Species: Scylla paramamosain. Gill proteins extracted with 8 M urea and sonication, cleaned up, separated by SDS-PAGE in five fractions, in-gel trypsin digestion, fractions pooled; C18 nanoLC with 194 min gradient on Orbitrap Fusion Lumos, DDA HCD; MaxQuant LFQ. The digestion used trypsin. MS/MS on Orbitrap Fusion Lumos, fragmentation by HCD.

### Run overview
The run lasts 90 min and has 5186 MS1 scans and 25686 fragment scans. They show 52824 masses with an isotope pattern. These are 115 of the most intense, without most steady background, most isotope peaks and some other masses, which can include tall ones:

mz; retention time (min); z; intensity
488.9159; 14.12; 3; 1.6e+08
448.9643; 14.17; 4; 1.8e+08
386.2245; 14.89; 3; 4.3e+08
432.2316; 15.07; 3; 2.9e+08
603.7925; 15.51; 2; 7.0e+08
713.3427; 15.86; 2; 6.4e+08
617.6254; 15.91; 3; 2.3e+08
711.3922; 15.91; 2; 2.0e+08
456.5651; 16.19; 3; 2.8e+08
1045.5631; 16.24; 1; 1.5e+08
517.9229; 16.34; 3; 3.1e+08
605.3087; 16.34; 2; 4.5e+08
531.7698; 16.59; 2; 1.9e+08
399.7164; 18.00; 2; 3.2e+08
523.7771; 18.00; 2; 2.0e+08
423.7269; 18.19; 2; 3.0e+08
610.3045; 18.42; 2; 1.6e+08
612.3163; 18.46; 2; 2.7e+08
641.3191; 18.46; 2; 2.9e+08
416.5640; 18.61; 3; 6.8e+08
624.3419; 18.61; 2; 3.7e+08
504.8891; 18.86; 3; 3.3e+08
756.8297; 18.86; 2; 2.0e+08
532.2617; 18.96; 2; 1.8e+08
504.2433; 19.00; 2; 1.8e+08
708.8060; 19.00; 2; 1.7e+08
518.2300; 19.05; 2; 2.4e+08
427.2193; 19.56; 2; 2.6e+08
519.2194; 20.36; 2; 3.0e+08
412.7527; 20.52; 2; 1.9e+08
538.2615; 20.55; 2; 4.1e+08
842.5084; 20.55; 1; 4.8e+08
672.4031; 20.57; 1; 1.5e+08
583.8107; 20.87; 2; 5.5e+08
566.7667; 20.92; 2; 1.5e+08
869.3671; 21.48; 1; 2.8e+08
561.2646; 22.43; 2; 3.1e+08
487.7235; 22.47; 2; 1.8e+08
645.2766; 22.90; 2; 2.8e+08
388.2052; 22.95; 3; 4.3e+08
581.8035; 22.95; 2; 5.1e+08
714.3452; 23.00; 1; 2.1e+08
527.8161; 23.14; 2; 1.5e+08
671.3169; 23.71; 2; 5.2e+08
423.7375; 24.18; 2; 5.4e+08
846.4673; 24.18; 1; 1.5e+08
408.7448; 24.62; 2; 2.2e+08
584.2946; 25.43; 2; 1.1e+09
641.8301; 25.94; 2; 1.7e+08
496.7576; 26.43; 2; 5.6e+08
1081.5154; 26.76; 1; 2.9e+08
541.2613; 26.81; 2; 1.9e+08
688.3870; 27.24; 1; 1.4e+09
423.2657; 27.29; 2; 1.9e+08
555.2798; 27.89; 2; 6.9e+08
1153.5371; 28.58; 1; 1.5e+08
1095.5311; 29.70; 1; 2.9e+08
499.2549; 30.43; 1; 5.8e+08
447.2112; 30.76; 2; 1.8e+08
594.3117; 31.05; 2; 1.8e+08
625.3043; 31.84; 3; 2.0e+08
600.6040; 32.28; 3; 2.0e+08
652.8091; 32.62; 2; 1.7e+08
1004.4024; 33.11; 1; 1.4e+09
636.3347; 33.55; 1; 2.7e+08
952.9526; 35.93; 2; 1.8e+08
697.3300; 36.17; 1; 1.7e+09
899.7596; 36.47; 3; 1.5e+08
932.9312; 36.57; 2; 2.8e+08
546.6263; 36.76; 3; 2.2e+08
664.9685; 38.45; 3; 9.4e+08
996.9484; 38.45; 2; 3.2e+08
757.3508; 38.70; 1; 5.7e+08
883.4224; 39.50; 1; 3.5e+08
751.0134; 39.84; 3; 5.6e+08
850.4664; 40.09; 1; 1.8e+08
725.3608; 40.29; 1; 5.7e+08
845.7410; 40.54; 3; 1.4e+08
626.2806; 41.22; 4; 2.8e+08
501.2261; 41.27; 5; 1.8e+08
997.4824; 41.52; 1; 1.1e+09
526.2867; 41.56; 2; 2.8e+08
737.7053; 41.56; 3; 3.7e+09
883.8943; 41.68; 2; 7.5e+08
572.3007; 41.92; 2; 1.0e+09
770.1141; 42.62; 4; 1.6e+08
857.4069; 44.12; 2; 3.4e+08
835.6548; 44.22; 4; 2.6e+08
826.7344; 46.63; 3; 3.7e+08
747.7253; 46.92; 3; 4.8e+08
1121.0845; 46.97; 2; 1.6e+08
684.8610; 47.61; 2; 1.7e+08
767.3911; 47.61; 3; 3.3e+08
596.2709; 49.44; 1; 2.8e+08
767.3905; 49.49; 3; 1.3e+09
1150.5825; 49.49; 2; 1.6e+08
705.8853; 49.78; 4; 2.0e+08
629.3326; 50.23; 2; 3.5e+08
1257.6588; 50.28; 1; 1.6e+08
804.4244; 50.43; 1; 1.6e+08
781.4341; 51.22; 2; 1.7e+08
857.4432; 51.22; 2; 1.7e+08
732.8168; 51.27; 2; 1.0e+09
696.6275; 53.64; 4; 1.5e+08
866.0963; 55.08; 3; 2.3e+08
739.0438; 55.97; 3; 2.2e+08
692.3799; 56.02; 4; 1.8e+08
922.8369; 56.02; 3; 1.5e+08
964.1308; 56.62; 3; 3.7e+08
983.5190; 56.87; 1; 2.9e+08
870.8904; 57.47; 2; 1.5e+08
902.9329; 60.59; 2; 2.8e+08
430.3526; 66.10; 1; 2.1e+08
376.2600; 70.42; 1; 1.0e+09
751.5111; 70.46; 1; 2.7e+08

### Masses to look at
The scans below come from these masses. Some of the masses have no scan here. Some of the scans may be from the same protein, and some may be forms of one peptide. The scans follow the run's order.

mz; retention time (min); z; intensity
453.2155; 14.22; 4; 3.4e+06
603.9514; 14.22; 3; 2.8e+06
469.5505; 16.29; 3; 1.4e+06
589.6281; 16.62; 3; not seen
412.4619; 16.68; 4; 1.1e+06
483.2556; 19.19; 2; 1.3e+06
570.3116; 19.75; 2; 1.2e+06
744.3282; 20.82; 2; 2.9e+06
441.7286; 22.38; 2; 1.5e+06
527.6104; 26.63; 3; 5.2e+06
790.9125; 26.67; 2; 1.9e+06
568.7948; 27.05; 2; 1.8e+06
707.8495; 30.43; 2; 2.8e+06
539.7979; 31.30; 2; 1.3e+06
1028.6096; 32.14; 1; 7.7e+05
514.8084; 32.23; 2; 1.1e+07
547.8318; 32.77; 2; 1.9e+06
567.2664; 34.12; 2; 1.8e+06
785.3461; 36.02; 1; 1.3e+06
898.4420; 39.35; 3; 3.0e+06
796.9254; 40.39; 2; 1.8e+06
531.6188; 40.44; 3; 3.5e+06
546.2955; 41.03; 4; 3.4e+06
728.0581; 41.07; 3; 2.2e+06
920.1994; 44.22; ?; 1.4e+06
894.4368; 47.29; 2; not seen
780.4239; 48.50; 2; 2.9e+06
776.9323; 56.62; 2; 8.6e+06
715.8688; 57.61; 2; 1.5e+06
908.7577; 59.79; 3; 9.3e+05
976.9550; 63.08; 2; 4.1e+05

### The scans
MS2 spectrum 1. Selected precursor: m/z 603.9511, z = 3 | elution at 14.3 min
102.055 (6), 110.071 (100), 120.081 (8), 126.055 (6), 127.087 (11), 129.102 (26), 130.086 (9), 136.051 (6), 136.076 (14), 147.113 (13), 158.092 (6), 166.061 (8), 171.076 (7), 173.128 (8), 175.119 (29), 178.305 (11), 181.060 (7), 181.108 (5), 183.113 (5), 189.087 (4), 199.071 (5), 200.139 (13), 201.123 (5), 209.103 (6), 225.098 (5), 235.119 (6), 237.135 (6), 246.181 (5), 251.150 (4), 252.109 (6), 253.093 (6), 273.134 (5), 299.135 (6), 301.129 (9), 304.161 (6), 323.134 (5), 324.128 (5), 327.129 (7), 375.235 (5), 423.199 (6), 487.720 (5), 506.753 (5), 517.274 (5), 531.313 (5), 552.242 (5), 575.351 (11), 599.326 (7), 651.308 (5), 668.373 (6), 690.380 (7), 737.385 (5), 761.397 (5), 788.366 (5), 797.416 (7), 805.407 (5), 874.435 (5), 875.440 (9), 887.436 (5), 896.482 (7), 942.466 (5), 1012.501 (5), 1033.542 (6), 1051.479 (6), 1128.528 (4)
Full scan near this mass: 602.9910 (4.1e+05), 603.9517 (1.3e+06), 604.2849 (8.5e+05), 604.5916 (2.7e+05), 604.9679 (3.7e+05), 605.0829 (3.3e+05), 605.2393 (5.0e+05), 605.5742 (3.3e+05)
Ion assignments: y1 +K at 147.113; y2 +V at 246.181; y3^2+ +V at 173.128; y5 +GE at 531.313; y6 +H at 668.373; y7 +E at 797.416; y8 +V at 896.482; y9 +H at 1033.542; y9^2+ at 517.274; y1-H2O at 129.102; y1-NH3 at 130.086; b2-H2O at 199.071; b4-H2O at 327.129; a1 at 102.055; a2 at 189.087; int EHG at 324.128; int ADVH at 423.199; H immonium at 110.071
Proposed peptides:
  ESGAM(+15.99)ADVHVEHGEVVK | 0.99

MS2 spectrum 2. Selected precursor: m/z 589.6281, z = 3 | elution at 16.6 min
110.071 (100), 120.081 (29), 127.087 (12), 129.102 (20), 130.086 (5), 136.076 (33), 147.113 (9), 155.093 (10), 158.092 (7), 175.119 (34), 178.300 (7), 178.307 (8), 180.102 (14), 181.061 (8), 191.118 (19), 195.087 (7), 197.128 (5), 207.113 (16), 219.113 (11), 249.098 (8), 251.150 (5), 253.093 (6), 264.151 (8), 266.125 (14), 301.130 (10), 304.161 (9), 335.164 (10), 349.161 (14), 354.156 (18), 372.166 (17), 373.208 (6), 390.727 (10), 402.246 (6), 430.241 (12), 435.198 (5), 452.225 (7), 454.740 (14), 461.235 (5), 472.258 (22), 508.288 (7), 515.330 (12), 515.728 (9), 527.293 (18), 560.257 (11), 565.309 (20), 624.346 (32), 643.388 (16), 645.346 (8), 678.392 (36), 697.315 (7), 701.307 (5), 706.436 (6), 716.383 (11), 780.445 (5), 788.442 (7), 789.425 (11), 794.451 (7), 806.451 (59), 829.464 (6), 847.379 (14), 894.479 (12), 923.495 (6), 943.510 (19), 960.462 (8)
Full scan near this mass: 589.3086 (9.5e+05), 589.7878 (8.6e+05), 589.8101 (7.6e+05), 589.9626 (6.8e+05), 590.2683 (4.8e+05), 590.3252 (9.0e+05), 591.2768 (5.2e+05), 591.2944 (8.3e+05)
Ion assignments: y1 +R at 175.119; y4 +PAS at 430.241; y5 +P at 527.293; y5^2+ at 264.151; y6 +P at 624.346; y8 +GL at 794.451; y9 +E at 923.495; b2 +HG at 195.087; b5 +LHD at 560.257; b6 +H at 697.315; b6^2+ at 349.161; b9^2+ +FEG at 515.728; y1-NH3 at 158.092; y4-NH3^2+ at 207.113; y6-NH3^2+ at 304.161; H immonium at 110.071; F immonium at 120.081
Proposed peptides:
  HGLHDHFEGLPPPASR | 0.99

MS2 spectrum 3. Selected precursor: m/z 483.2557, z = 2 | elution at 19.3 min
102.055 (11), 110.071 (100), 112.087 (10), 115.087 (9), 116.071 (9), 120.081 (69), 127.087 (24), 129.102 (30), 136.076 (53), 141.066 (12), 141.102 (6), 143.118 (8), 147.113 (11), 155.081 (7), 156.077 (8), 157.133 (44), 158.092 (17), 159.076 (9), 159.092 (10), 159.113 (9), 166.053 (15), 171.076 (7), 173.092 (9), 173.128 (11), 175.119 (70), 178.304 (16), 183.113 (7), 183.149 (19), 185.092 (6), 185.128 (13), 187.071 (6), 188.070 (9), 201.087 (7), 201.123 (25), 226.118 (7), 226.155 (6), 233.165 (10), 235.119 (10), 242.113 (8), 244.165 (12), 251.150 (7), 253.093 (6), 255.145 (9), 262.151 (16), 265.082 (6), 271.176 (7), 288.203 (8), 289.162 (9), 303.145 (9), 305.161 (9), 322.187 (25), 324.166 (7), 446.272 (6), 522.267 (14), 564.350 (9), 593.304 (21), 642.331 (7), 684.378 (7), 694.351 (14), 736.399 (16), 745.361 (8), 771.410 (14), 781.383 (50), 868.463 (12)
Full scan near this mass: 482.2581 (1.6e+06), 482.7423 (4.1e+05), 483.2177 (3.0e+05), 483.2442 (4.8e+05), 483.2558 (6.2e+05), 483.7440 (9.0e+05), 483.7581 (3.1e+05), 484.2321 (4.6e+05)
Ion assignments: y1 +R at 175.119; y2 +F at 322.187; y4 +AE at 522.267; y5 +A at 593.304; y6 +T at 694.351; y7 +S at 781.383; b2 +AL at 185.128; y1-NH3 at 158.092; y2-NH3 at 305.161; a2 at 157.133; a3 at 244.165; E immonium at 102.055; R-NH3 immonium at 112.087; F immonium at 120.081
Proposed peptides:
  ALSTAAEFR | 0.99

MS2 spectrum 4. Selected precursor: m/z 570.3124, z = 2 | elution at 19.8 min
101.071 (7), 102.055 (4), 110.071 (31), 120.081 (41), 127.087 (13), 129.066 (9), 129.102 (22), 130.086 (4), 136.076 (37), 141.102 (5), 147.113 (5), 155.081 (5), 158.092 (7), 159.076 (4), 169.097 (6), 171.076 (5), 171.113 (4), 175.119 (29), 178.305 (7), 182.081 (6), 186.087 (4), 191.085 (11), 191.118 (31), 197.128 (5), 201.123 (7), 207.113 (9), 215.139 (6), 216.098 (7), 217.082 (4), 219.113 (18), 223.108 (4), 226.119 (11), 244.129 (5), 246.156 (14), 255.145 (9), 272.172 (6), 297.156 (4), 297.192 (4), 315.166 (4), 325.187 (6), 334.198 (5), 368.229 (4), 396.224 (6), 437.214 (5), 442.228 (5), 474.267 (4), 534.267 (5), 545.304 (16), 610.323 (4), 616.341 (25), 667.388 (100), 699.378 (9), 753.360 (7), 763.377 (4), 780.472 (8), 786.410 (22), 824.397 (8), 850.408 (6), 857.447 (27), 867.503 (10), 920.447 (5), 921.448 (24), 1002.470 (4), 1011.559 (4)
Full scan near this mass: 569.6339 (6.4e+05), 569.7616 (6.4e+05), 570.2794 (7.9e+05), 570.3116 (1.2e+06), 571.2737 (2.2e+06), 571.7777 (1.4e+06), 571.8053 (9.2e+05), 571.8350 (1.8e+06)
Ion assignments: y1 +R at 175.119; y2 +P at 272.172; y7 at 667.388; y7^2+ at 334.198; y8 +L at 780.472; y9 +S at 867.503; y11 +GS at 1011.559; b2 +GA at 129.066; b3 +G at 186.087; y2-NH3 at 255.145; a2 at 101.071; a3 at 158.092; int AGS at 216.098; int PGA at 226.119; int PGAV at 325.187; int PGAVA at 396.224
Proposed peptides:
  GAGSSLPGAVAPR | 0.99

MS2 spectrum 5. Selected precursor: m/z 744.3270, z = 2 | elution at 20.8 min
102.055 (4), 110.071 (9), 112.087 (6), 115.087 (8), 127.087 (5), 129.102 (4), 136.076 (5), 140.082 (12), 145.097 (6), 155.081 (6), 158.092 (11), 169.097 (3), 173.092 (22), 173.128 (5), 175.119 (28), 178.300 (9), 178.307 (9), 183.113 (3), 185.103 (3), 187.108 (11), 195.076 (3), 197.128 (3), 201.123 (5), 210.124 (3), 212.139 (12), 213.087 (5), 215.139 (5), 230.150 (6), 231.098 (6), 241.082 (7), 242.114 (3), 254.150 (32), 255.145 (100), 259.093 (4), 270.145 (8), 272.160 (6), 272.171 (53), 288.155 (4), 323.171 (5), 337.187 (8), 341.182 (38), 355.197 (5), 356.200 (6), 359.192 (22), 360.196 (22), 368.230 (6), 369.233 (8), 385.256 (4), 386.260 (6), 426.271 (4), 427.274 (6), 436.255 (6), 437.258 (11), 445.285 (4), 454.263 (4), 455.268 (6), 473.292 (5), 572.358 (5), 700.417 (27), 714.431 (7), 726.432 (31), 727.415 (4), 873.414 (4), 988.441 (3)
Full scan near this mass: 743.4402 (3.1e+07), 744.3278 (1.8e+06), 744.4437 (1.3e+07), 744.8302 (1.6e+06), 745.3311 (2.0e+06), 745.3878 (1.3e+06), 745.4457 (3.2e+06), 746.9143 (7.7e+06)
Ion assignments: y1 +R at 175.119; y2 +P at 272.171; b2 +EE at 259.093; y1-NH3 at 158.092; y2-NH3 at 255.145; b2-H2O at 241.082; a1 at 102.055; a2 at 231.098; R-NH3 immonium at 112.087
Proposed peptides:
  EEELDNEVEEPR | 0.85
  anything else | 0.15

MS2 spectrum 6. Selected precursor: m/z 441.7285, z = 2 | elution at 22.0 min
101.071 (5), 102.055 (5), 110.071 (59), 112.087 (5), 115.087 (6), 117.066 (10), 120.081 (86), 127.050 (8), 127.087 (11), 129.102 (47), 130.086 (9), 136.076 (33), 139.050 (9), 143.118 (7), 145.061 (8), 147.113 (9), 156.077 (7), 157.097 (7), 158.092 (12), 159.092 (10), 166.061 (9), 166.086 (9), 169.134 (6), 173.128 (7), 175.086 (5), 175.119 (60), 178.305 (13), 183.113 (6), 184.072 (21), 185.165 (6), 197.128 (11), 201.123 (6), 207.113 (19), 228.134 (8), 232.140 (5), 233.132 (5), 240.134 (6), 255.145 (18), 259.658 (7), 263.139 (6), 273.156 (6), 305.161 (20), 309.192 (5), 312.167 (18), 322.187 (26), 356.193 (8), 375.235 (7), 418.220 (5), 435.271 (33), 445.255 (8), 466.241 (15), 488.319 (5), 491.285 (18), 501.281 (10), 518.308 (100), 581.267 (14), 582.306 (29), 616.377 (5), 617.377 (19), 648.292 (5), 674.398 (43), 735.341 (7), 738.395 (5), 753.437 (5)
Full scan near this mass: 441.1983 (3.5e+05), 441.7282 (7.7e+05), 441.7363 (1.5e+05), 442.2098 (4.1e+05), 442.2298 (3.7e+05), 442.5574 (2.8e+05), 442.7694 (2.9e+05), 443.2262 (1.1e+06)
Ion assignments: y1 +R at 175.119; y2 +F at 322.187; y3 +I at 435.271; y4 +M(+15.99) at 582.306; y6 +GV at 738.395; b2 +GS at 145.061; y1-NH3 at 158.092; y2-NH3 at 305.161; y4-CH4SO at 518.308; y5-CH4SO at 617.377; y6-CH4SO at 674.398; b2-H2O at 127.050; b3-H2O at 184.072; a2 at 117.066; R-NH3 immonium at 112.087; F immonium at 120.081
Proposed peptides:
  GSGVM(+15.99)IFR | 0.99

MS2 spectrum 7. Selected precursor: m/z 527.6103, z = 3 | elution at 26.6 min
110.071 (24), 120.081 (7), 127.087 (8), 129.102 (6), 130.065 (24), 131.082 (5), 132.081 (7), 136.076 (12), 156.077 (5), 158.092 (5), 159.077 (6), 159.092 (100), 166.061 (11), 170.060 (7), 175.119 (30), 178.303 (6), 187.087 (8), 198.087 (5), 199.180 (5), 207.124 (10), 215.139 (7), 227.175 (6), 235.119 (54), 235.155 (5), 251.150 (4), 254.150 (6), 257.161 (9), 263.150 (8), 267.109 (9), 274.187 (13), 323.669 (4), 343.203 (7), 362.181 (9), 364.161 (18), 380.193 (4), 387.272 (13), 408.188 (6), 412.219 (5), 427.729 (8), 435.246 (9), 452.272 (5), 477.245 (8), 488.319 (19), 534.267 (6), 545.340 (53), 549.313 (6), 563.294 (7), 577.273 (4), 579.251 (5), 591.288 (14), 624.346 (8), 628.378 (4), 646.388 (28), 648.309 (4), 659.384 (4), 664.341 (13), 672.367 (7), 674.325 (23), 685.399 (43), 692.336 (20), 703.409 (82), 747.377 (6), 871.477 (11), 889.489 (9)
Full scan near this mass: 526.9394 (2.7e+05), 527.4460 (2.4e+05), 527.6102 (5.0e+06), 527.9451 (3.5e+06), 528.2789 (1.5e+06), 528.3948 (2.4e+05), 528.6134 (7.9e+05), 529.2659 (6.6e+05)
Ion assignments: y1 +R at 175.119; y2 +V at 274.187; y3 +I at 387.272; y4 +T at 488.319; y5 +G at 545.340; y6 +T at 646.388; y7 +G at 703.409; y8 +W at 889.489; b2 +PH at 235.119; b3 +E at 364.161; b4 +L at 477.245; b5 +G at 534.267; b6 +G at 591.288; b7 +T at 692.336; y1-NH3 at 158.092; y2-NH3 at 257.161; y6-H2O at 628.378; y7-H2O at 685.399; y7-H2O^2+ at 343.203; y8-H2O at 871.477; b7-H2O at 674.325; a2 at 207.124; a6 at 563.294; a7 at 664.341; int GT-CO at 131.082; int GT at 159.077; int TI at 215.139; int HE at 267.109; int HEL-H2O at 362.181; int HEL at 380.193; H immonium at 110.071; W immonium at 159.092
Proposed peptides:
  PHELGGTWGTGTIVR | 0.99

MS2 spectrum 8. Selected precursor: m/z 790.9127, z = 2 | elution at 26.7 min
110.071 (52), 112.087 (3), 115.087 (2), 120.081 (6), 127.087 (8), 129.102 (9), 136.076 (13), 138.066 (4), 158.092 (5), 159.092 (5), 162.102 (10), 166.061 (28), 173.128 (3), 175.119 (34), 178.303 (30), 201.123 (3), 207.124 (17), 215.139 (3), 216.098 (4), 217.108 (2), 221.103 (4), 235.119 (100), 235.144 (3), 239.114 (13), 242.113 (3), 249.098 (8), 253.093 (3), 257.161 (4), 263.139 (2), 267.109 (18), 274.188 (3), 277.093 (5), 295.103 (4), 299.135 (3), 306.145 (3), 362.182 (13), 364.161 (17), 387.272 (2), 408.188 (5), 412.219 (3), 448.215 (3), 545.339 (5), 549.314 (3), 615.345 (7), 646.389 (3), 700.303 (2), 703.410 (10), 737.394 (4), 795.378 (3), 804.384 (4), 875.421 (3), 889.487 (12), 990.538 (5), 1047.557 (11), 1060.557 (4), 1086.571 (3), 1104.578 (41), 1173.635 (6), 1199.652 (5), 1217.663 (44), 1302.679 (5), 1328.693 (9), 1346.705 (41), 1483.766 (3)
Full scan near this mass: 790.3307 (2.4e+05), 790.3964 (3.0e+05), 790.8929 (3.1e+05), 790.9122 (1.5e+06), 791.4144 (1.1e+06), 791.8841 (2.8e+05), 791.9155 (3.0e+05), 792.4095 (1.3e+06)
The same neutral mass as scan 7, in a different charge state and at about the same time. Recurring here: scan 7's b3, y1, y2, y3, y5, y6, y7 and y8.
Ion assignments: y1 +R at 175.119; y2 +V at 274.188; y3 +I at 387.272; y5 +GT at 545.339; y6 +T at 646.389; y7 +G at 703.410; y8 +W at 889.487; y9 +T at 990.538; y10 +G at 1047.557; y11 +G at 1104.578; y12 +L at 1217.663; y13 +E at 1346.705; y14 +H at 1483.766; b2 +PH at 235.119; b3 +E at 364.161; y1-NH3 at 158.092; y2-NH3 at 257.161; y11-H2O at 1086.571; y12-H2O at 1199.652; y13-H2O at 1328.693; b2-H2O at 217.108; a2 at 207.124; int TI at 215.139; int GGT at 216.098; int HE-CO at 239.114; int HE-H2O at 249.098; int HE at 267.109; H immonium at 110.071; R-NH3 immonium at 112.087; W immonium at 159.092
Proposed peptides:
  PHELGGTWGTGTIVR | 0.99

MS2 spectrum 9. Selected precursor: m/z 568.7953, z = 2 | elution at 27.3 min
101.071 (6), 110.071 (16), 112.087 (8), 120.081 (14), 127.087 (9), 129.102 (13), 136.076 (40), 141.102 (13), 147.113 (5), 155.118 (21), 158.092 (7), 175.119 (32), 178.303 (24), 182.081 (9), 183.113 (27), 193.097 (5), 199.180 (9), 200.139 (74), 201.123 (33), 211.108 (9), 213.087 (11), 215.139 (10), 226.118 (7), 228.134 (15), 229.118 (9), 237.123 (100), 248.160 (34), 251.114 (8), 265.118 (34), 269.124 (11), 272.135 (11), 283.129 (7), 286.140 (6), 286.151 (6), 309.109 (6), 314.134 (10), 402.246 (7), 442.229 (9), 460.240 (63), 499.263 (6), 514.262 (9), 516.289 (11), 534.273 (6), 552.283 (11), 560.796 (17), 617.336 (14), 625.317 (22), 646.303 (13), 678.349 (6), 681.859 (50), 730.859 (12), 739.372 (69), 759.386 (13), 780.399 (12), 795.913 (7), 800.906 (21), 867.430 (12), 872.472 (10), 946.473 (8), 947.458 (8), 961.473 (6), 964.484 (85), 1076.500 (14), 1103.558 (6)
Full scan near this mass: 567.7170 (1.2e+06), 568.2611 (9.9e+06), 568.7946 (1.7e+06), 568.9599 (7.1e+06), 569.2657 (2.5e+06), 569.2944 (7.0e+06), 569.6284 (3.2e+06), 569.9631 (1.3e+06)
Ion assignments: y1 +K at 147.113; y2 +T at 248.160; y4 +PD at 460.240; y6 +AD at 646.303; y7 +L at 759.386; y8 +L at 872.472; b2 +TY at 265.118; y1-H2O at 129.102; y4-H2O at 442.229; a2 at 237.123; int PDT at 314.134; Y immonium at 136.076
Proposed peptides:
  TYLLADPDTK | 0.99

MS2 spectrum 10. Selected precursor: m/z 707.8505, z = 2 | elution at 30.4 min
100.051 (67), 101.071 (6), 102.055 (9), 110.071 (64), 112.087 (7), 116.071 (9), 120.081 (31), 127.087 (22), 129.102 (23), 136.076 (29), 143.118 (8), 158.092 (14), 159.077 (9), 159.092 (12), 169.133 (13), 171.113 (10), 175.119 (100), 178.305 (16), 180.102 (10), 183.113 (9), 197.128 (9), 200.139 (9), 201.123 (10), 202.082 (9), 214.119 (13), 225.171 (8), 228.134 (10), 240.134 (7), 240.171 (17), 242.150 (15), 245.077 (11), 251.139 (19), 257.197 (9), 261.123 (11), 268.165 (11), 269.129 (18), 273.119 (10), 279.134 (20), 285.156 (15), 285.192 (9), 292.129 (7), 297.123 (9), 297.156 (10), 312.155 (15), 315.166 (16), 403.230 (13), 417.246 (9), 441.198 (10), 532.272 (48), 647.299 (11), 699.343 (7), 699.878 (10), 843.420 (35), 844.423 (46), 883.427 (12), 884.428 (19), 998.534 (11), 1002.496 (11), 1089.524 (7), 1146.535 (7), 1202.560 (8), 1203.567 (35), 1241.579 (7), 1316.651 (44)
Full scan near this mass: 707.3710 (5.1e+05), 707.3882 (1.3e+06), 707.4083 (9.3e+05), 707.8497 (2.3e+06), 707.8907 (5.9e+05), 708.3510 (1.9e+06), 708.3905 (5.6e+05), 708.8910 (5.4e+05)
Ion assignments: none made
Proposed peptides: unassigned

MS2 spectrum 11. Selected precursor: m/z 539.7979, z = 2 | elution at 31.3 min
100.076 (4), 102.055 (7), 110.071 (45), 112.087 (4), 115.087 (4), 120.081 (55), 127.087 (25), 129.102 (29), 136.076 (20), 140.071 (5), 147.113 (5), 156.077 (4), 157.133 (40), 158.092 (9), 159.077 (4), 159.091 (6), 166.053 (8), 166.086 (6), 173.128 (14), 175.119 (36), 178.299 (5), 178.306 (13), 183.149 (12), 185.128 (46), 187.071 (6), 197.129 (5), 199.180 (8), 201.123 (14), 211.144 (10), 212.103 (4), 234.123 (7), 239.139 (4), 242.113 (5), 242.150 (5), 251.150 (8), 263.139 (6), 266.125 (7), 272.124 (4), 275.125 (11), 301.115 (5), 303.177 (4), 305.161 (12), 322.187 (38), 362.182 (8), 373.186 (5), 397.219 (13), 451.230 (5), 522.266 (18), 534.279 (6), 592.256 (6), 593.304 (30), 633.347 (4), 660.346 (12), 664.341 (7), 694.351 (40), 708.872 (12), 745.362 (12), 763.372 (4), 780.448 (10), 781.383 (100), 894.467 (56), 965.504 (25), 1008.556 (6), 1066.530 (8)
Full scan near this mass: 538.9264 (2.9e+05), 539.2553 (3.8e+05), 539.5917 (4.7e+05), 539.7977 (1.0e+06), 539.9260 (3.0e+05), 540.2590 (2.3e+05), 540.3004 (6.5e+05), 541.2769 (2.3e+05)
Relative to scan 3, this peptide measures about 113.08 Da heavier. Recurring here: that scan's y1, y2, y4, y5, y6 and y7.
Ion assignments: y1 +R at 175.119; y2 +F at 322.187; y3 +E at 451.230; y4 +A at 522.266; y5 +A at 593.304; y6 +T at 694.351; y7 +S at 781.383; y8 +L at 894.467; y9 +A at 965.504; b2 +LA at 185.128; y1-NH3 at 158.092; y2-NH3 at 305.161; y7-H2O at 763.372; a2 at 157.133; int LS-CO at 173.128; int LS at 201.123; int AAE at 272.124; E immonium at 102.055; R-NH3 immonium at 112.087; F immonium at 120.081
Proposed peptides:
  LALSTAAEFR | 0.99

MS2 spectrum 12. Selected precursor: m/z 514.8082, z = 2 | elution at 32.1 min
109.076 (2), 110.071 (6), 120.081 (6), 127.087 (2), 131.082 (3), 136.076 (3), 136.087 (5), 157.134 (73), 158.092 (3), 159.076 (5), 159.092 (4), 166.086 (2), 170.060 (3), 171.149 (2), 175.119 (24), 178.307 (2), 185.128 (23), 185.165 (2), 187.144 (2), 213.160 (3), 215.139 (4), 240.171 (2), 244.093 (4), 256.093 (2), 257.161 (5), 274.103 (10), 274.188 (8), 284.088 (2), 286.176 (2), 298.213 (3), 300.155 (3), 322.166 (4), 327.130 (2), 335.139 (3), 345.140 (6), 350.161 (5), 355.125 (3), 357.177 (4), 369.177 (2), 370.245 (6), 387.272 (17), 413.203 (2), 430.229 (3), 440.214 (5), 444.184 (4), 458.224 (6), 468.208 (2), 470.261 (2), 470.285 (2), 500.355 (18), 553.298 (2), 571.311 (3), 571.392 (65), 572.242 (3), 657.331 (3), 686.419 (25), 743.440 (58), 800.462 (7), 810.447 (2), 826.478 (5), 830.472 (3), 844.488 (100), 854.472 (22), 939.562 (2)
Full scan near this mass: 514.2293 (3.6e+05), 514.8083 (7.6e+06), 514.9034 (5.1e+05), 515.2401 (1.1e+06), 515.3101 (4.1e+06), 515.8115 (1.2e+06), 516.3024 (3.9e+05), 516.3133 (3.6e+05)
Ion assignments: y1 +R at 175.119; y2 +V at 274.188; y3 +L at 387.272; y4 +L at 500.355; y5 +A at 571.392; y6 +D at 686.419; y7 +G at 743.440; y8 +T at 844.488; b2 +AL at 185.128; b3 +T at 286.176; b5 +GD at 458.224; y1-NH3 at 158.092; y2-NH3 at 257.161; y3-NH3 at 370.245; y8-H2O at 826.478; y9-H2O at 939.562; y9-H2O^2+ at 470.285; b5-H2O at 440.214; a2 at 157.134; a5 at 430.229; int TG-CO at 131.082; int TG at 159.076; int LV-CO at 185.165; int LT-CO at 187.144; int LV at 213.160; int LT at 215.139; int GDA at 244.093; int TGD-H2O at 256.093; int TGD at 274.103; int ALL at 298.213; int DAL at 300.155; int TGDA at 345.140; int GDAL at 357.177
Proposed peptides:
  ALTGDALLVR | 0.99

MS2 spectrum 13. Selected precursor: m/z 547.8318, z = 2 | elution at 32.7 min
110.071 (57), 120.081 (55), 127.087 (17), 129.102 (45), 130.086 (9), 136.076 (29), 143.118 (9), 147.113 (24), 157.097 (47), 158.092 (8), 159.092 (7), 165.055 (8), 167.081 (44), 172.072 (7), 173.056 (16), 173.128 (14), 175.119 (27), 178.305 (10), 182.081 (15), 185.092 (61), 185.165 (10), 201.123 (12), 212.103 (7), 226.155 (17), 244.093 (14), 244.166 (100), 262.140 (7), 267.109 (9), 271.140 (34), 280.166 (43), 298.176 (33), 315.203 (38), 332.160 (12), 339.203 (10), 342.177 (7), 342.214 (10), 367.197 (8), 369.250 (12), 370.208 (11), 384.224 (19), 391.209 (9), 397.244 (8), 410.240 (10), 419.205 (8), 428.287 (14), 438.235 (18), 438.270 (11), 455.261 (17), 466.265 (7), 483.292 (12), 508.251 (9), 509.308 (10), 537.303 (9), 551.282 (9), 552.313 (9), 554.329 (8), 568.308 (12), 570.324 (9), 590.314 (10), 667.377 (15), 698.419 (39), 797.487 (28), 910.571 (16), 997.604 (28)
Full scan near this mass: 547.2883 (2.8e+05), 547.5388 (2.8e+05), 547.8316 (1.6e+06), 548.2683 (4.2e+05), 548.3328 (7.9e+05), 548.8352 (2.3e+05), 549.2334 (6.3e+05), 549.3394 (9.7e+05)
Ion assignments: y1 +K at 147.113; y2 +P at 244.166; y3 +A at 315.203; y4 +L at 428.287; y7 +GNV at 698.419; y8 +V at 797.487; y9 +L at 910.571; y10 +S at 997.604; b2 +PS at 185.092; b3 +L at 298.176; b4 +V at 397.244; b6 +GN at 568.308; b7 +V at 667.377; y1-H2O at 129.102; y1-NH3 at 130.086; y2-H2O at 226.155; b2-H2O at 167.081; b3-H2O at 280.166; b6-NH3 at 551.282; a2 at 157.097; a4 at 369.250; int GN at 172.072; int SL-CO at 173.128; int SL at 201.123; int VGN at 271.140; int VGNV at 370.208; int LVGN at 384.224
Proposed peptides:
  PSLVGNVLAPK | 0.99

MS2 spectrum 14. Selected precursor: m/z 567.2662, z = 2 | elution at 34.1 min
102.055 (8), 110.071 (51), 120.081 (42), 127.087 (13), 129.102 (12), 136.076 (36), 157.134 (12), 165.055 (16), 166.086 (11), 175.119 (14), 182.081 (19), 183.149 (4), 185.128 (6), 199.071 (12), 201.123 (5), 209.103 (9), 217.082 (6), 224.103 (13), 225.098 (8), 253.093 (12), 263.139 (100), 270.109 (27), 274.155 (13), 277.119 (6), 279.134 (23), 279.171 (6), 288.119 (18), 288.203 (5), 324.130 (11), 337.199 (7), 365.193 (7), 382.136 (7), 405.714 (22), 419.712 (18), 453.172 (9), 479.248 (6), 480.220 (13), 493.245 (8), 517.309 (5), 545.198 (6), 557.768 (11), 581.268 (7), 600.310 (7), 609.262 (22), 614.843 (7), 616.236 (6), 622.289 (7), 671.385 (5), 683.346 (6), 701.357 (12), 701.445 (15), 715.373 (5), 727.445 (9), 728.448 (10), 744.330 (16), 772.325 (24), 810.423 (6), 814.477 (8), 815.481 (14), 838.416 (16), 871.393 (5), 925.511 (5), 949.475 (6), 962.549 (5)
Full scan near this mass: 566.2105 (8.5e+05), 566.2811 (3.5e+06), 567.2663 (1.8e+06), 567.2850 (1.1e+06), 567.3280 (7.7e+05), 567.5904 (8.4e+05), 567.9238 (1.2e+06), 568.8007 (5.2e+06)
Ion assignments: y1 +F at 166.086; y2 +P at 263.139; b4 at 365.193; b5 +D at 480.220; b6 +E at 609.262; b7 +Y at 772.325; b8 +V at 871.393; a2 at 129.102; a4 at 337.199; a6 at 581.268; a7 at 744.330; int AHD at 324.130; int HDE at 382.136; int AHDE at 453.172; int HDEY at 545.198; E immonium at 102.055; H immonium at 110.071; F immonium at 120.081; Y immonium at 136.076
Proposed peptides:
  GVAHDEYVPF | 0.99

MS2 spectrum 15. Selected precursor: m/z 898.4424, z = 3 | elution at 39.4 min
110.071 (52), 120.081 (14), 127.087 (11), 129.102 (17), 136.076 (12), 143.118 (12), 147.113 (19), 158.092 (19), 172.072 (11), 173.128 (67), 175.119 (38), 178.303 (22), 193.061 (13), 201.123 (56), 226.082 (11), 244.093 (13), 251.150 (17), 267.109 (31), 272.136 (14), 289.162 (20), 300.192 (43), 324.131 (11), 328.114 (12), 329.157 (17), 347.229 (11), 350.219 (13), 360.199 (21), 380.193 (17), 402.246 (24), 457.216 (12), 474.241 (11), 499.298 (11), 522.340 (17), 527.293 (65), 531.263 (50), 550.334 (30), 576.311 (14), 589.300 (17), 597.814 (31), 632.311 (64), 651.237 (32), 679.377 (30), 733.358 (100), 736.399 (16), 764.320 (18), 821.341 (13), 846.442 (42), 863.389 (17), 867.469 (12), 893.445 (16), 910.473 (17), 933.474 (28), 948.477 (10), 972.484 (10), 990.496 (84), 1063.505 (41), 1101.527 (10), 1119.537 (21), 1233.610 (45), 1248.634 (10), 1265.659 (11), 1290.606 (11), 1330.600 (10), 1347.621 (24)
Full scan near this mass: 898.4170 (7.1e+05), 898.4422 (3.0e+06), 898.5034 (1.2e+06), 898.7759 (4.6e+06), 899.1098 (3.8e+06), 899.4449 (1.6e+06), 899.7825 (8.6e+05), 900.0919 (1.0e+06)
Ion assignments: y1 +R at 175.119; y3 +GG at 289.162; y4 +A at 360.199; y5 +N at 474.241; y6 +G at 531.263; y7 +T at 632.311; y8 +T at 733.358; y9 +L at 846.442; y10 +S at 933.474; y11 +G at 990.496; y12 +E at 1119.537; y14 +GN at 1290.606; y15 +G at 1347.621; b2 +SI at 201.123; b3 +V at 300.192; b5 +IH at 550.334; b6 +E at 679.377; b7 +G at 736.399; b9 +PD at 948.477; b10 +D at 1063.505; b12 +LG at 1233.610; y1-NH3 at 158.092; y3-NH3 at 272.136; y5-NH3 at 457.216; y11-H2O at 972.484; y12-H2O at 1101.527; y15-NH3 at 1330.600; a2 at 173.128; a5 at 522.340; int GN at 172.072; int NE-H2O at 226.082; int NE at 244.093; int IH at 251.150; int HE at 267.109; int HEG at 324.131; int PDD at 328.114; int VIH at 350.219; int IHE at 380.193; H immonium at 110.071
Proposed peptides:
  SIVIHEGPDDLGLGGNEGSLTTGNAGGR | 0.99

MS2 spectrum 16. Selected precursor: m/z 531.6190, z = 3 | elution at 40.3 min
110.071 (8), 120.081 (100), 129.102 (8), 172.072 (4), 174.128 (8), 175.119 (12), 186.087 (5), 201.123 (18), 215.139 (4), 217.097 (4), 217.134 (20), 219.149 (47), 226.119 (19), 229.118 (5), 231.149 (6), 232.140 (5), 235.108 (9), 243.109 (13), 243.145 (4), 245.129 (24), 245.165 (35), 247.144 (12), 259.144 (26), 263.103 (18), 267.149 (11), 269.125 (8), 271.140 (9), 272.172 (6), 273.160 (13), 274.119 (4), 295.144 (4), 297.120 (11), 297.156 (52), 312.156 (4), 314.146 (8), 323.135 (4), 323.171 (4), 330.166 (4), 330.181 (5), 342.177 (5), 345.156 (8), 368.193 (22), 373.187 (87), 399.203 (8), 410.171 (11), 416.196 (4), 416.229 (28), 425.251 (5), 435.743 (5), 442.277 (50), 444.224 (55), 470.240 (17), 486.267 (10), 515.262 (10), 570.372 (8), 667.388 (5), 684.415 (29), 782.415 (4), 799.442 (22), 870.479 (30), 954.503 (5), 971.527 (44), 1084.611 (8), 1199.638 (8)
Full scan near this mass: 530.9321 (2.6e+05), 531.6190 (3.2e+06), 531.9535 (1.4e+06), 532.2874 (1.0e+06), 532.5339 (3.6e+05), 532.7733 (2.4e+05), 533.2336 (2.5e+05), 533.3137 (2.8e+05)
Ion assignments: y1 +R at 175.119; y2 +G at 232.140; y4 +PL at 442.277; y5 +K at 570.372; y6 +N at 684.415; y7 +D at 799.442; y8 +A at 870.479; y8^2+ at 435.743; y9 +T at 971.527; y9^2+ at 486.267; y10 +I at 1084.611; y11 +D at 1199.638; b2 +VF at 247.144; y4-NH3 at 425.251; y6-NH3 at 667.388; y7-NH3 at 782.415; y9-NH3 at 954.503; a2 at 219.149; int DIT-H2O at 312.156; int DIT at 330.166; int FFD at 410.171; F immonium at 120.081
Proposed peptides:
  VFFDITADNKPLGR | 0.99

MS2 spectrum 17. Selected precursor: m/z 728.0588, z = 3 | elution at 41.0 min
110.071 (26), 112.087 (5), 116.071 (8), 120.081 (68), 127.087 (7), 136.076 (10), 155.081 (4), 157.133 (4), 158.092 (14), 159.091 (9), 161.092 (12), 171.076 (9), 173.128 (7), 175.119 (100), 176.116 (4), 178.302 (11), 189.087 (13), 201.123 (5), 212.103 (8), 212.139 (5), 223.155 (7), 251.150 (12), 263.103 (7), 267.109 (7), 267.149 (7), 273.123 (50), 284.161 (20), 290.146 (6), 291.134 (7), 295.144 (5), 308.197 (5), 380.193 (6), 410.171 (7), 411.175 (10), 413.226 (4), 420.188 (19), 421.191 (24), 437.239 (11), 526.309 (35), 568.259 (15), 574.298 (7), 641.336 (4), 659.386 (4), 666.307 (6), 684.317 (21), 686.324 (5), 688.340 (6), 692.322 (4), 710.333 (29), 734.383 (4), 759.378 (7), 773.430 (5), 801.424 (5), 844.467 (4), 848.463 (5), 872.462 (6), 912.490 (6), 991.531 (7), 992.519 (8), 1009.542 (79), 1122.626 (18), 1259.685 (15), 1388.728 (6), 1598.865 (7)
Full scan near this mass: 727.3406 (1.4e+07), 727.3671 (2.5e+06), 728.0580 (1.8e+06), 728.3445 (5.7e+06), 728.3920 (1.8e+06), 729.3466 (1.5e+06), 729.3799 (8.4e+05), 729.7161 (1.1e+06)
Ion assignments: y1 +R at 175.119; y3 +HT at 413.226; y4 +L at 526.309; y5 +D at 641.336; y8 +SAL at 912.490; y9 +P at 1009.542; y10 +L at 1122.626; y11 +H at 1259.685; y12 +E at 1388.728; y14 +PL at 1598.865; y15^2+ +P at 848.463; b2 +TS at 189.087; y1-NH3 at 158.092; y9-H2O at 991.531; y9-NH3 at 992.519; b2-H2O at 171.076; b3-H2O at 284.161; a2 at 161.092; int GP-CO at 127.087; int GP at 155.081; int SL-CO at 173.128; int SL at 201.123; int GGP at 212.103; int HL-CO at 223.155; int HL at 251.150; int EH at 267.109; int PPL at 308.197; int LEH at 380.193; int PPLE at 437.239; int PPLEH at 574.298; H immonium at 110.071; R-NH3 immonium at 112.087
Proposed peptides:
  TSLAGGPPLEHLPSALDLHTR | 0.99

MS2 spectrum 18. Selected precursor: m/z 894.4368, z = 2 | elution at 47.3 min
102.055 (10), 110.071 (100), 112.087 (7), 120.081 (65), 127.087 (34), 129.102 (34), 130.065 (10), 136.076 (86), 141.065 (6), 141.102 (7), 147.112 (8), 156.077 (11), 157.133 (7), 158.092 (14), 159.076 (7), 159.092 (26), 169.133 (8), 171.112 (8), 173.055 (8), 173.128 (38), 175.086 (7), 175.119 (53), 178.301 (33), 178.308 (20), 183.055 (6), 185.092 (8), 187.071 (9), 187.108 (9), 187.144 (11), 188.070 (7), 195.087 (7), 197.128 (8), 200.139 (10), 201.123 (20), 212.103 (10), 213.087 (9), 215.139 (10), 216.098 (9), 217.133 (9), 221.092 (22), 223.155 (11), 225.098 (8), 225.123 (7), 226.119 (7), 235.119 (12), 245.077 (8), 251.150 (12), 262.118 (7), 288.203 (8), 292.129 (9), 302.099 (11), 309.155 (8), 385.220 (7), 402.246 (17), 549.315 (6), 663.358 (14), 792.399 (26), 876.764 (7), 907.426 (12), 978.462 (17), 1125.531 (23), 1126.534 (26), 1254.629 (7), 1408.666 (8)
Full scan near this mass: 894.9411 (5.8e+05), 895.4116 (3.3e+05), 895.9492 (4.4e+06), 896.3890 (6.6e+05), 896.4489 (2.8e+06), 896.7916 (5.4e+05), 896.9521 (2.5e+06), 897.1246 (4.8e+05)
Ion assignments: y1 +R at 175.119; y2 +L at 288.203; y3 +N at 402.246; y4 +F at 549.315; y6 +EN at 792.399; y7 +D at 907.426; y8 +A at 978.462; b2 +SI at 201.123; y1-NH3 at 158.092; y3-NH3 at 385.220; a2 at 173.128; int YGA at 292.129; E immonium at 102.055; R-NH3 immonium at 112.087; F immonium at 120.081; Y immonium at 136.076
Proposed peptides:
  SIYGAK(+43.01)FADENFNLR | 0.85
  anything else | 0.15

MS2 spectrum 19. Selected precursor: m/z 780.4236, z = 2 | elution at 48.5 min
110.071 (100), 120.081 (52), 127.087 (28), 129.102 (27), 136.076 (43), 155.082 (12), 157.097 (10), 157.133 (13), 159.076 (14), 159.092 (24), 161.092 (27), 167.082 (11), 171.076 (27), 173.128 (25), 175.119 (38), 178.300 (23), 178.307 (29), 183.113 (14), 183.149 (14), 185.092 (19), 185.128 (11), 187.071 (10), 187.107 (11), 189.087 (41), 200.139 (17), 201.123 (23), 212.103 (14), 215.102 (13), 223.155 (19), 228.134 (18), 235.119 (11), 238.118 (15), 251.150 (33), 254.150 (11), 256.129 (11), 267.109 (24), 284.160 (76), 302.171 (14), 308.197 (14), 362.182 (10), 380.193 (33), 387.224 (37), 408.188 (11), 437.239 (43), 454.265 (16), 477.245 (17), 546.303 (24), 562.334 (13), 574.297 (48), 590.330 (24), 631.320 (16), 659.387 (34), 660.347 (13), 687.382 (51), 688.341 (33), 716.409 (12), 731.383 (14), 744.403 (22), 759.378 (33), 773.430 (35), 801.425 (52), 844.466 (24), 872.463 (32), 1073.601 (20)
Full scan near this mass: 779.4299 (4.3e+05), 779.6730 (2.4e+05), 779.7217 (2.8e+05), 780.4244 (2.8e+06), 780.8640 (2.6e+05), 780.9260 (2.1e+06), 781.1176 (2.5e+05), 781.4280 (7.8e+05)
Ion assignments: y4 at 387.224; y10 at 1073.601; b2 +TS at 189.087; b3 +L at 302.171; y2-H2O at 185.128; b2-H2O at 171.076; b3-H2O at 284.160; a2 at 161.092; int GGP at 212.103; int PSA-H2O at 238.118; int PSA at 256.129; int PPL at 308.197; int LEH-H2O at 362.182; int LEH at 380.193; int PPLE at 437.239; int PLEH at 477.245; int PPLEH at 574.297; int PLEHL at 590.330; int PPLEHL at 687.382; H immonium at 110.071
Proposed peptides:
  TSLAGGPPLEHLPSAL | 0.65
  anything else | 0.35

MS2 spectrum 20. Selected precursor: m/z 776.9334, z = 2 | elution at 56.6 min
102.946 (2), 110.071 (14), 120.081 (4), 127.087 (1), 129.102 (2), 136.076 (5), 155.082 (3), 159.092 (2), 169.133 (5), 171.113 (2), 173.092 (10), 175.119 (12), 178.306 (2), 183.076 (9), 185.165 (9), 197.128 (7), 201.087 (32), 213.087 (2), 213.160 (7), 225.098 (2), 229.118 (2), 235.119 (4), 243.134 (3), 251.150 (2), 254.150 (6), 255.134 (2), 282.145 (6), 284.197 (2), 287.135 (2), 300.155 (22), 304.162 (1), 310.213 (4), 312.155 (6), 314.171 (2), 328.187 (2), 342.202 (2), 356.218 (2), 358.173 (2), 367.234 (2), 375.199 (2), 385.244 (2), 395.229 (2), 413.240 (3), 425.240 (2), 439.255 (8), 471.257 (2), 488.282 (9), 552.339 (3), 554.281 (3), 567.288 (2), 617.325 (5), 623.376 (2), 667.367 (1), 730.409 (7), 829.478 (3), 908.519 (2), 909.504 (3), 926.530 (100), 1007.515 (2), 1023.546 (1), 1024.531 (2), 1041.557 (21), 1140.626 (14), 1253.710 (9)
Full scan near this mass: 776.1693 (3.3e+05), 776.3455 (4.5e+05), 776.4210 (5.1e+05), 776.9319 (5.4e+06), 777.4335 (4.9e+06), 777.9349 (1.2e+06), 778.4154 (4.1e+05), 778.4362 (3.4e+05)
Ion assignments: y1 +R at 175.119; y2 +E at 304.162; y3 +A at 375.199; y4 +L at 488.282; y5 +E at 617.325; y6 +I at 730.409; y7 +V at 829.478; y8 +P at 926.530; y9 +D at 1041.557; y10 +V at 1140.626; y11 +L at 1253.710; b2 +EA at 201.087; b3 +V at 300.155; b4 +L at 413.240; y2-NH3 at 287.135; y3-NH3 at 358.173; y4-NH3 at 471.257; y8-H2O at 908.519; y8-NH3 at 909.504; y9-H2O at 1023.546; y9-NH3 at 1024.531; b2-H2O at 183.076; b3-H2O at 282.145; b4-H2O at 395.229; a2 at 173.092; a4 at 385.244; int PV-CO at 169.133; int AV at 171.113; int VL-CO at 185.165; int PV at 197.128; int DP at 213.087; int VL at 213.160; int IE at 243.134; int AVL at 284.197; int PVI at 310.213; int VDP at 312.155; int ELA at 314.171; int LVD at 328.187; int VIE at 342.202; int IEL at 356.218; int LVDP at 425.240; int PVIE at 439.255; int PVIEL at 552.339; int PVIELA at 623.376
Proposed peptides:
  EAVLVDPVIELAER | 0.99

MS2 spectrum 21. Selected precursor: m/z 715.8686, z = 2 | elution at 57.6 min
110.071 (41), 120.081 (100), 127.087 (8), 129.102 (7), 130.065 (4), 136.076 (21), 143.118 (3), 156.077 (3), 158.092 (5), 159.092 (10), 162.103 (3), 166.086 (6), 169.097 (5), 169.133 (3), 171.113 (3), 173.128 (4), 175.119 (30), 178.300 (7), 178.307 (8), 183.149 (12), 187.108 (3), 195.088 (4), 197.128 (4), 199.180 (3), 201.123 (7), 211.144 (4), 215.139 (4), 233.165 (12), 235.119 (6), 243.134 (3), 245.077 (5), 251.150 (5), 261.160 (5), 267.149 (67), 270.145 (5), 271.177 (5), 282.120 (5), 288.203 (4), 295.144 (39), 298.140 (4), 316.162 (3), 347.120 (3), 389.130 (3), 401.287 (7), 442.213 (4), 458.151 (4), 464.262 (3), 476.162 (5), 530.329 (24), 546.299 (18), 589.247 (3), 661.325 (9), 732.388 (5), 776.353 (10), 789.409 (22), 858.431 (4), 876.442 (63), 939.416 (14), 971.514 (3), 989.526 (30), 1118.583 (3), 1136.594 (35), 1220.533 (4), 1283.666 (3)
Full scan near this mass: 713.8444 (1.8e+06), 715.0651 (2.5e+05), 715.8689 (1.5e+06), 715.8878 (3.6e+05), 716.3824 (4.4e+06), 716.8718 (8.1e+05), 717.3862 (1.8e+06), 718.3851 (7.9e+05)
Ion assignments: y1 +R at 175.119; y2 +L at 288.203; y3 +I at 401.287; y4 +E at 530.329; y6 +SD at 732.388; y7 +G at 789.409; y8 +S at 876.442; y9 +L at 989.526; y10 +F at 1136.594; y11 +F at 1283.666; b2 +FF at 295.144; b3 +F at 442.213; y1-NH3 at 158.092; y2-NH3 at 271.177; y8-H2O at 858.431; y9-H2O at 971.514; y10-H2O at 1118.583; a2 at 267.149; int LS-CO at 173.128; int LS at 201.123; int EI-CO at 215.139; int FL-CO at 233.165; int EI at 243.134; int DE at 245.077; int FL at 261.160; int SGSD at 347.120; int GSDE at 389.130; F immonium at 120.081
Proposed peptides:
  FFFLSGSDEILR | 0.99

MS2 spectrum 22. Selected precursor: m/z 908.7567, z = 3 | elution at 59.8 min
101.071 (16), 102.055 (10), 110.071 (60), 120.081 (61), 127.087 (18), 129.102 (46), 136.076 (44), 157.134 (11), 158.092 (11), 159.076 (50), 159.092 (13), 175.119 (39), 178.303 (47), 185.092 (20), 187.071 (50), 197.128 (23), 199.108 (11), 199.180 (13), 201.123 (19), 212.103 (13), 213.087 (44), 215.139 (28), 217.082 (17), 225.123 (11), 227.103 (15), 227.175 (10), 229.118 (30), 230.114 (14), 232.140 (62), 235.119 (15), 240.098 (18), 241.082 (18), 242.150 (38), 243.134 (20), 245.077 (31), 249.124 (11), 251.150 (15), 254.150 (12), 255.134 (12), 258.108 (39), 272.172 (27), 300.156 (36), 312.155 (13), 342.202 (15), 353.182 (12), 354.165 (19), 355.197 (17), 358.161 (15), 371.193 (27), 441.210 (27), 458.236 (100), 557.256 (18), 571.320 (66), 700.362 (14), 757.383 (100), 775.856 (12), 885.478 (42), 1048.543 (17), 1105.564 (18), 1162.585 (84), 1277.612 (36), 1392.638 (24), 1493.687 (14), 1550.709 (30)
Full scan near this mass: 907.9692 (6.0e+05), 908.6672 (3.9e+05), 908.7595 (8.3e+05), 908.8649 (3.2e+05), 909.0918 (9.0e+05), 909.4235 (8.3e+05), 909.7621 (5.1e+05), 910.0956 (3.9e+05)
Ion assignments: y1 +R at 175.119; y2 +G at 232.140; y4 +PE at 458.236; y5 +L at 571.320; y6 +E at 700.362; y7 +G at 757.383; y8 +K at 885.478; y9 +Y at 1048.543; y10 +G at 1105.564; y11 +G at 1162.585; y12 +D at 1277.612; y13 +D at 1392.638; y14 +T at 1493.687; y15 +G at 1550.709; y15^2+ at 775.856; b2 +DA at 187.071; b3 +L at 300.156; b5 +QE at 557.256; y1-NH3 at 158.092; y4-NH3 at 441.210; a2 at 159.076; int PE-CO at 199.108; int LL-CO at 199.180; int LD-CO at 201.123; int EL-CO at 215.139; int TD at 217.082; int EL-H2O at 225.123; int PE at 227.103; int LL at 227.175; int LD at 229.118; int QE-CO at 230.114; int QE-H2O at 240.098; int LQ at 242.150; int EL at 243.134; int DE at 245.077; int QE at 258.108; int LLD at 342.202; int LQE-H2O at 353.182; int LDE at 358.161; int LQE at 371.193; Q immonium at 101.071; E immonium at 102.055; F immonium at 120.081; Y immonium at 136.076
Proposed peptides:
  DALQELLDEFGTDDGGYKGELPEGR | 0.99

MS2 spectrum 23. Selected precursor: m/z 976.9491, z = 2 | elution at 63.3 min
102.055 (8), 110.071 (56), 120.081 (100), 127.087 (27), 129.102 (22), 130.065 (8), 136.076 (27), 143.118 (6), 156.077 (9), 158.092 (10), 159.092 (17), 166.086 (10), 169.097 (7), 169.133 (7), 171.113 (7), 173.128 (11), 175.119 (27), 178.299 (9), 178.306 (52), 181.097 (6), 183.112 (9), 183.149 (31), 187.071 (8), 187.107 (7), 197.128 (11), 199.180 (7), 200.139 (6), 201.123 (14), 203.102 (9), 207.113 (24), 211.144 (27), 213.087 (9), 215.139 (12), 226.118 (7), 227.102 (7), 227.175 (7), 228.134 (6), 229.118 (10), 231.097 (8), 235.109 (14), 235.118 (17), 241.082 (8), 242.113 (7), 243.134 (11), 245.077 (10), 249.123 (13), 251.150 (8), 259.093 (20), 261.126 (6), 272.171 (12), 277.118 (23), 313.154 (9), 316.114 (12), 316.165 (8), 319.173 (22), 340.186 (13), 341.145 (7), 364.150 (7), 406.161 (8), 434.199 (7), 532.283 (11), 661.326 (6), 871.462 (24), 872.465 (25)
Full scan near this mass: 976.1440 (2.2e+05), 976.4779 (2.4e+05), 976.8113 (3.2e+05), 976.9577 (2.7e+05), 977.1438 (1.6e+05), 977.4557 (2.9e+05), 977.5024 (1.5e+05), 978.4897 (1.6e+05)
Ion assignments: none made
Proposed peptides: unassigned

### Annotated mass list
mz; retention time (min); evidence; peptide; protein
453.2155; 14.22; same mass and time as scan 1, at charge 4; ESGAM(+15.99)ADVHVEHGEVVK; Persulfide dioxygenase ETHE1, mitochondrial (A0AAW0UA82)
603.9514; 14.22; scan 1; ESGAM(+15.99)ADVHVEHGEVVK; Persulfide dioxygenase ETHE1, mitochondrial (A0AAW0UA82)
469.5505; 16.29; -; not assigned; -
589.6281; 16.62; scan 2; HGLHDHFEGLPPPASR; Superoxide dismutase (A0AAW0UQL7)
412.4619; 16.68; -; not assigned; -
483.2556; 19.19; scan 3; ALSTAAEFR; Transcriptional activator protein Pur-beta (A0AAW0UQN8)
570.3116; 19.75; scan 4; GAGSSLPGAVAPR; Transcriptional activator protein Pur-beta (A0AAW0UQN8)
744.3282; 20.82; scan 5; EEELDNEVEEPR; Malectin domain-containing protein (A0AAW0TGD3)
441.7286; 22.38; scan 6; GSGVM(+15.99)IFR; Persulfide dioxygenase ETHE1, mitochondrial (A0AAW0UA82)
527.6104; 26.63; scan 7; PHELGGTWGTGTIVR; Chitin-binding type-4 domain-containing protein (A0AAW0UNA1)
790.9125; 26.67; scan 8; PHELGGTWGTGTIVR; Chitin-binding type-4 domain-containing protein (A0AAW0UNA1)
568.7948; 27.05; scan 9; TYLLADPDTK; Persulfide dioxygenase ETHE1, mitochondrial (A0AAW0UA82)
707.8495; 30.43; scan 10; not assigned; -
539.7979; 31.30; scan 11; LALSTAAEFR; Transcriptional activator protein Pur-beta (A0AAW0UQN8)
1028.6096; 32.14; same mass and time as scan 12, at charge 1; ALTGDALLVR; Persulfide dioxygenase ETHE1, mitochondrial (A0AAW0UA82)
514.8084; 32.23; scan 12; ALTGDALLVR; Persulfide dioxygenase ETHE1, mitochondrial (A0AAW0UA82)
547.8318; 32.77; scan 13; PSLVGNVLAPK; Superoxide dismutase (A0AAW0UQL7)
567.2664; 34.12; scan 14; GVAHDEYVPF; Malectin domain-containing protein (A0AAW0TGD3)
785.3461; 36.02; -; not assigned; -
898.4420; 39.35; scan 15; SIVIHEGPDDLGLGGNEGSLTTGNAGGR; Superoxide dismutase (A0AAW0UQL7)
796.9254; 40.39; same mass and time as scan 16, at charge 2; VFFDITADNKPLGR; Peptidyl-prolyl cis-trans isomerase (J7K1F3)
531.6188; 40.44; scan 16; VFFDITADNKPLGR; Peptidyl-prolyl cis-trans isomerase (J7K1F3)
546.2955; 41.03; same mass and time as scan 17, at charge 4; TSLAGGPPLEHLPSALDLHTR; Chitin-binding type-4 domain-containing protein (A0AAW0UNA1)
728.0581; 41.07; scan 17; TSLAGGPPLEHLPSALDLHTR; Chitin-binding type-4 domain-containing protein (A0AAW0UNA1)
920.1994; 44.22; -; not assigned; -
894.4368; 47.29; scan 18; SIYGAK(+43.01)FADENFNLR; Peptidyl-prolyl cis-trans isomerase (J7K1F3)
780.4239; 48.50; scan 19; TSLAGGPPLEHLPSAL (uncertain); Chitin-binding type-4 domain-containing protein (A0AAW0UNA1), if the peptide is right
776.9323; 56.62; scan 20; EAVLVDPVIELAER; Persulfide dioxygenase ETHE1, mitochondrial (A0AAW0UA82)
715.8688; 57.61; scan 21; FFFLSGSDEILR; Profilin (D2DSN5)
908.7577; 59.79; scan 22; DALQELLDEFGTDDGGYKGELPEGR; Transcriptional activator protein Pur-beta (A0AAW0UQN8)
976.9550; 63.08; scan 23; not assigned; -

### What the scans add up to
- Scans 1, 6, 9, 12 and 20: 5 peptides of Persulfide dioxygenase ETHE1, mitochondrial (O3P69_005751, A0AAW0UA82). These scans cover residues 66-73, 84-107, 152-168 and 197-206 of its 300 residues.
- Scans 2, 13 and 15: 3 peptides of Superoxide dismutase (O3P69_002814, A0AAW0UQL7). These scans cover residues 614-640 and 785-812 of its 840 residues.
- Scans 3, 4, 11 and 22: 4 peptides of Transcriptional activator protein Pur-beta (O3P69_001108, A0AAW0UQN8). These scans cover residues 18-30, 91-100 and 182-206 of its 275 residues.
- Scans 5 and 14: 2 peptides of Malectin domain-containing protein (O3P69_010704, A0AAW0TGD3). These scans cover residues 141-150 and 207-218 of its 279 residues.
- Scans 7, 8 and 17: 2 peptides of Chitin-binding type-4 domain-containing protein (O3P69_002488, A0AAW0UNA1). These scans cover residues 73-87 and 202-222 of its 239 residues. Scan 19 may belong here too.
- Scans 16 and 18: 2 peptides of Peptidyl-prolyl cis-trans isomerase (J7K1F3). These scans cover residues 6-19 and 77-91 of its 164 residues.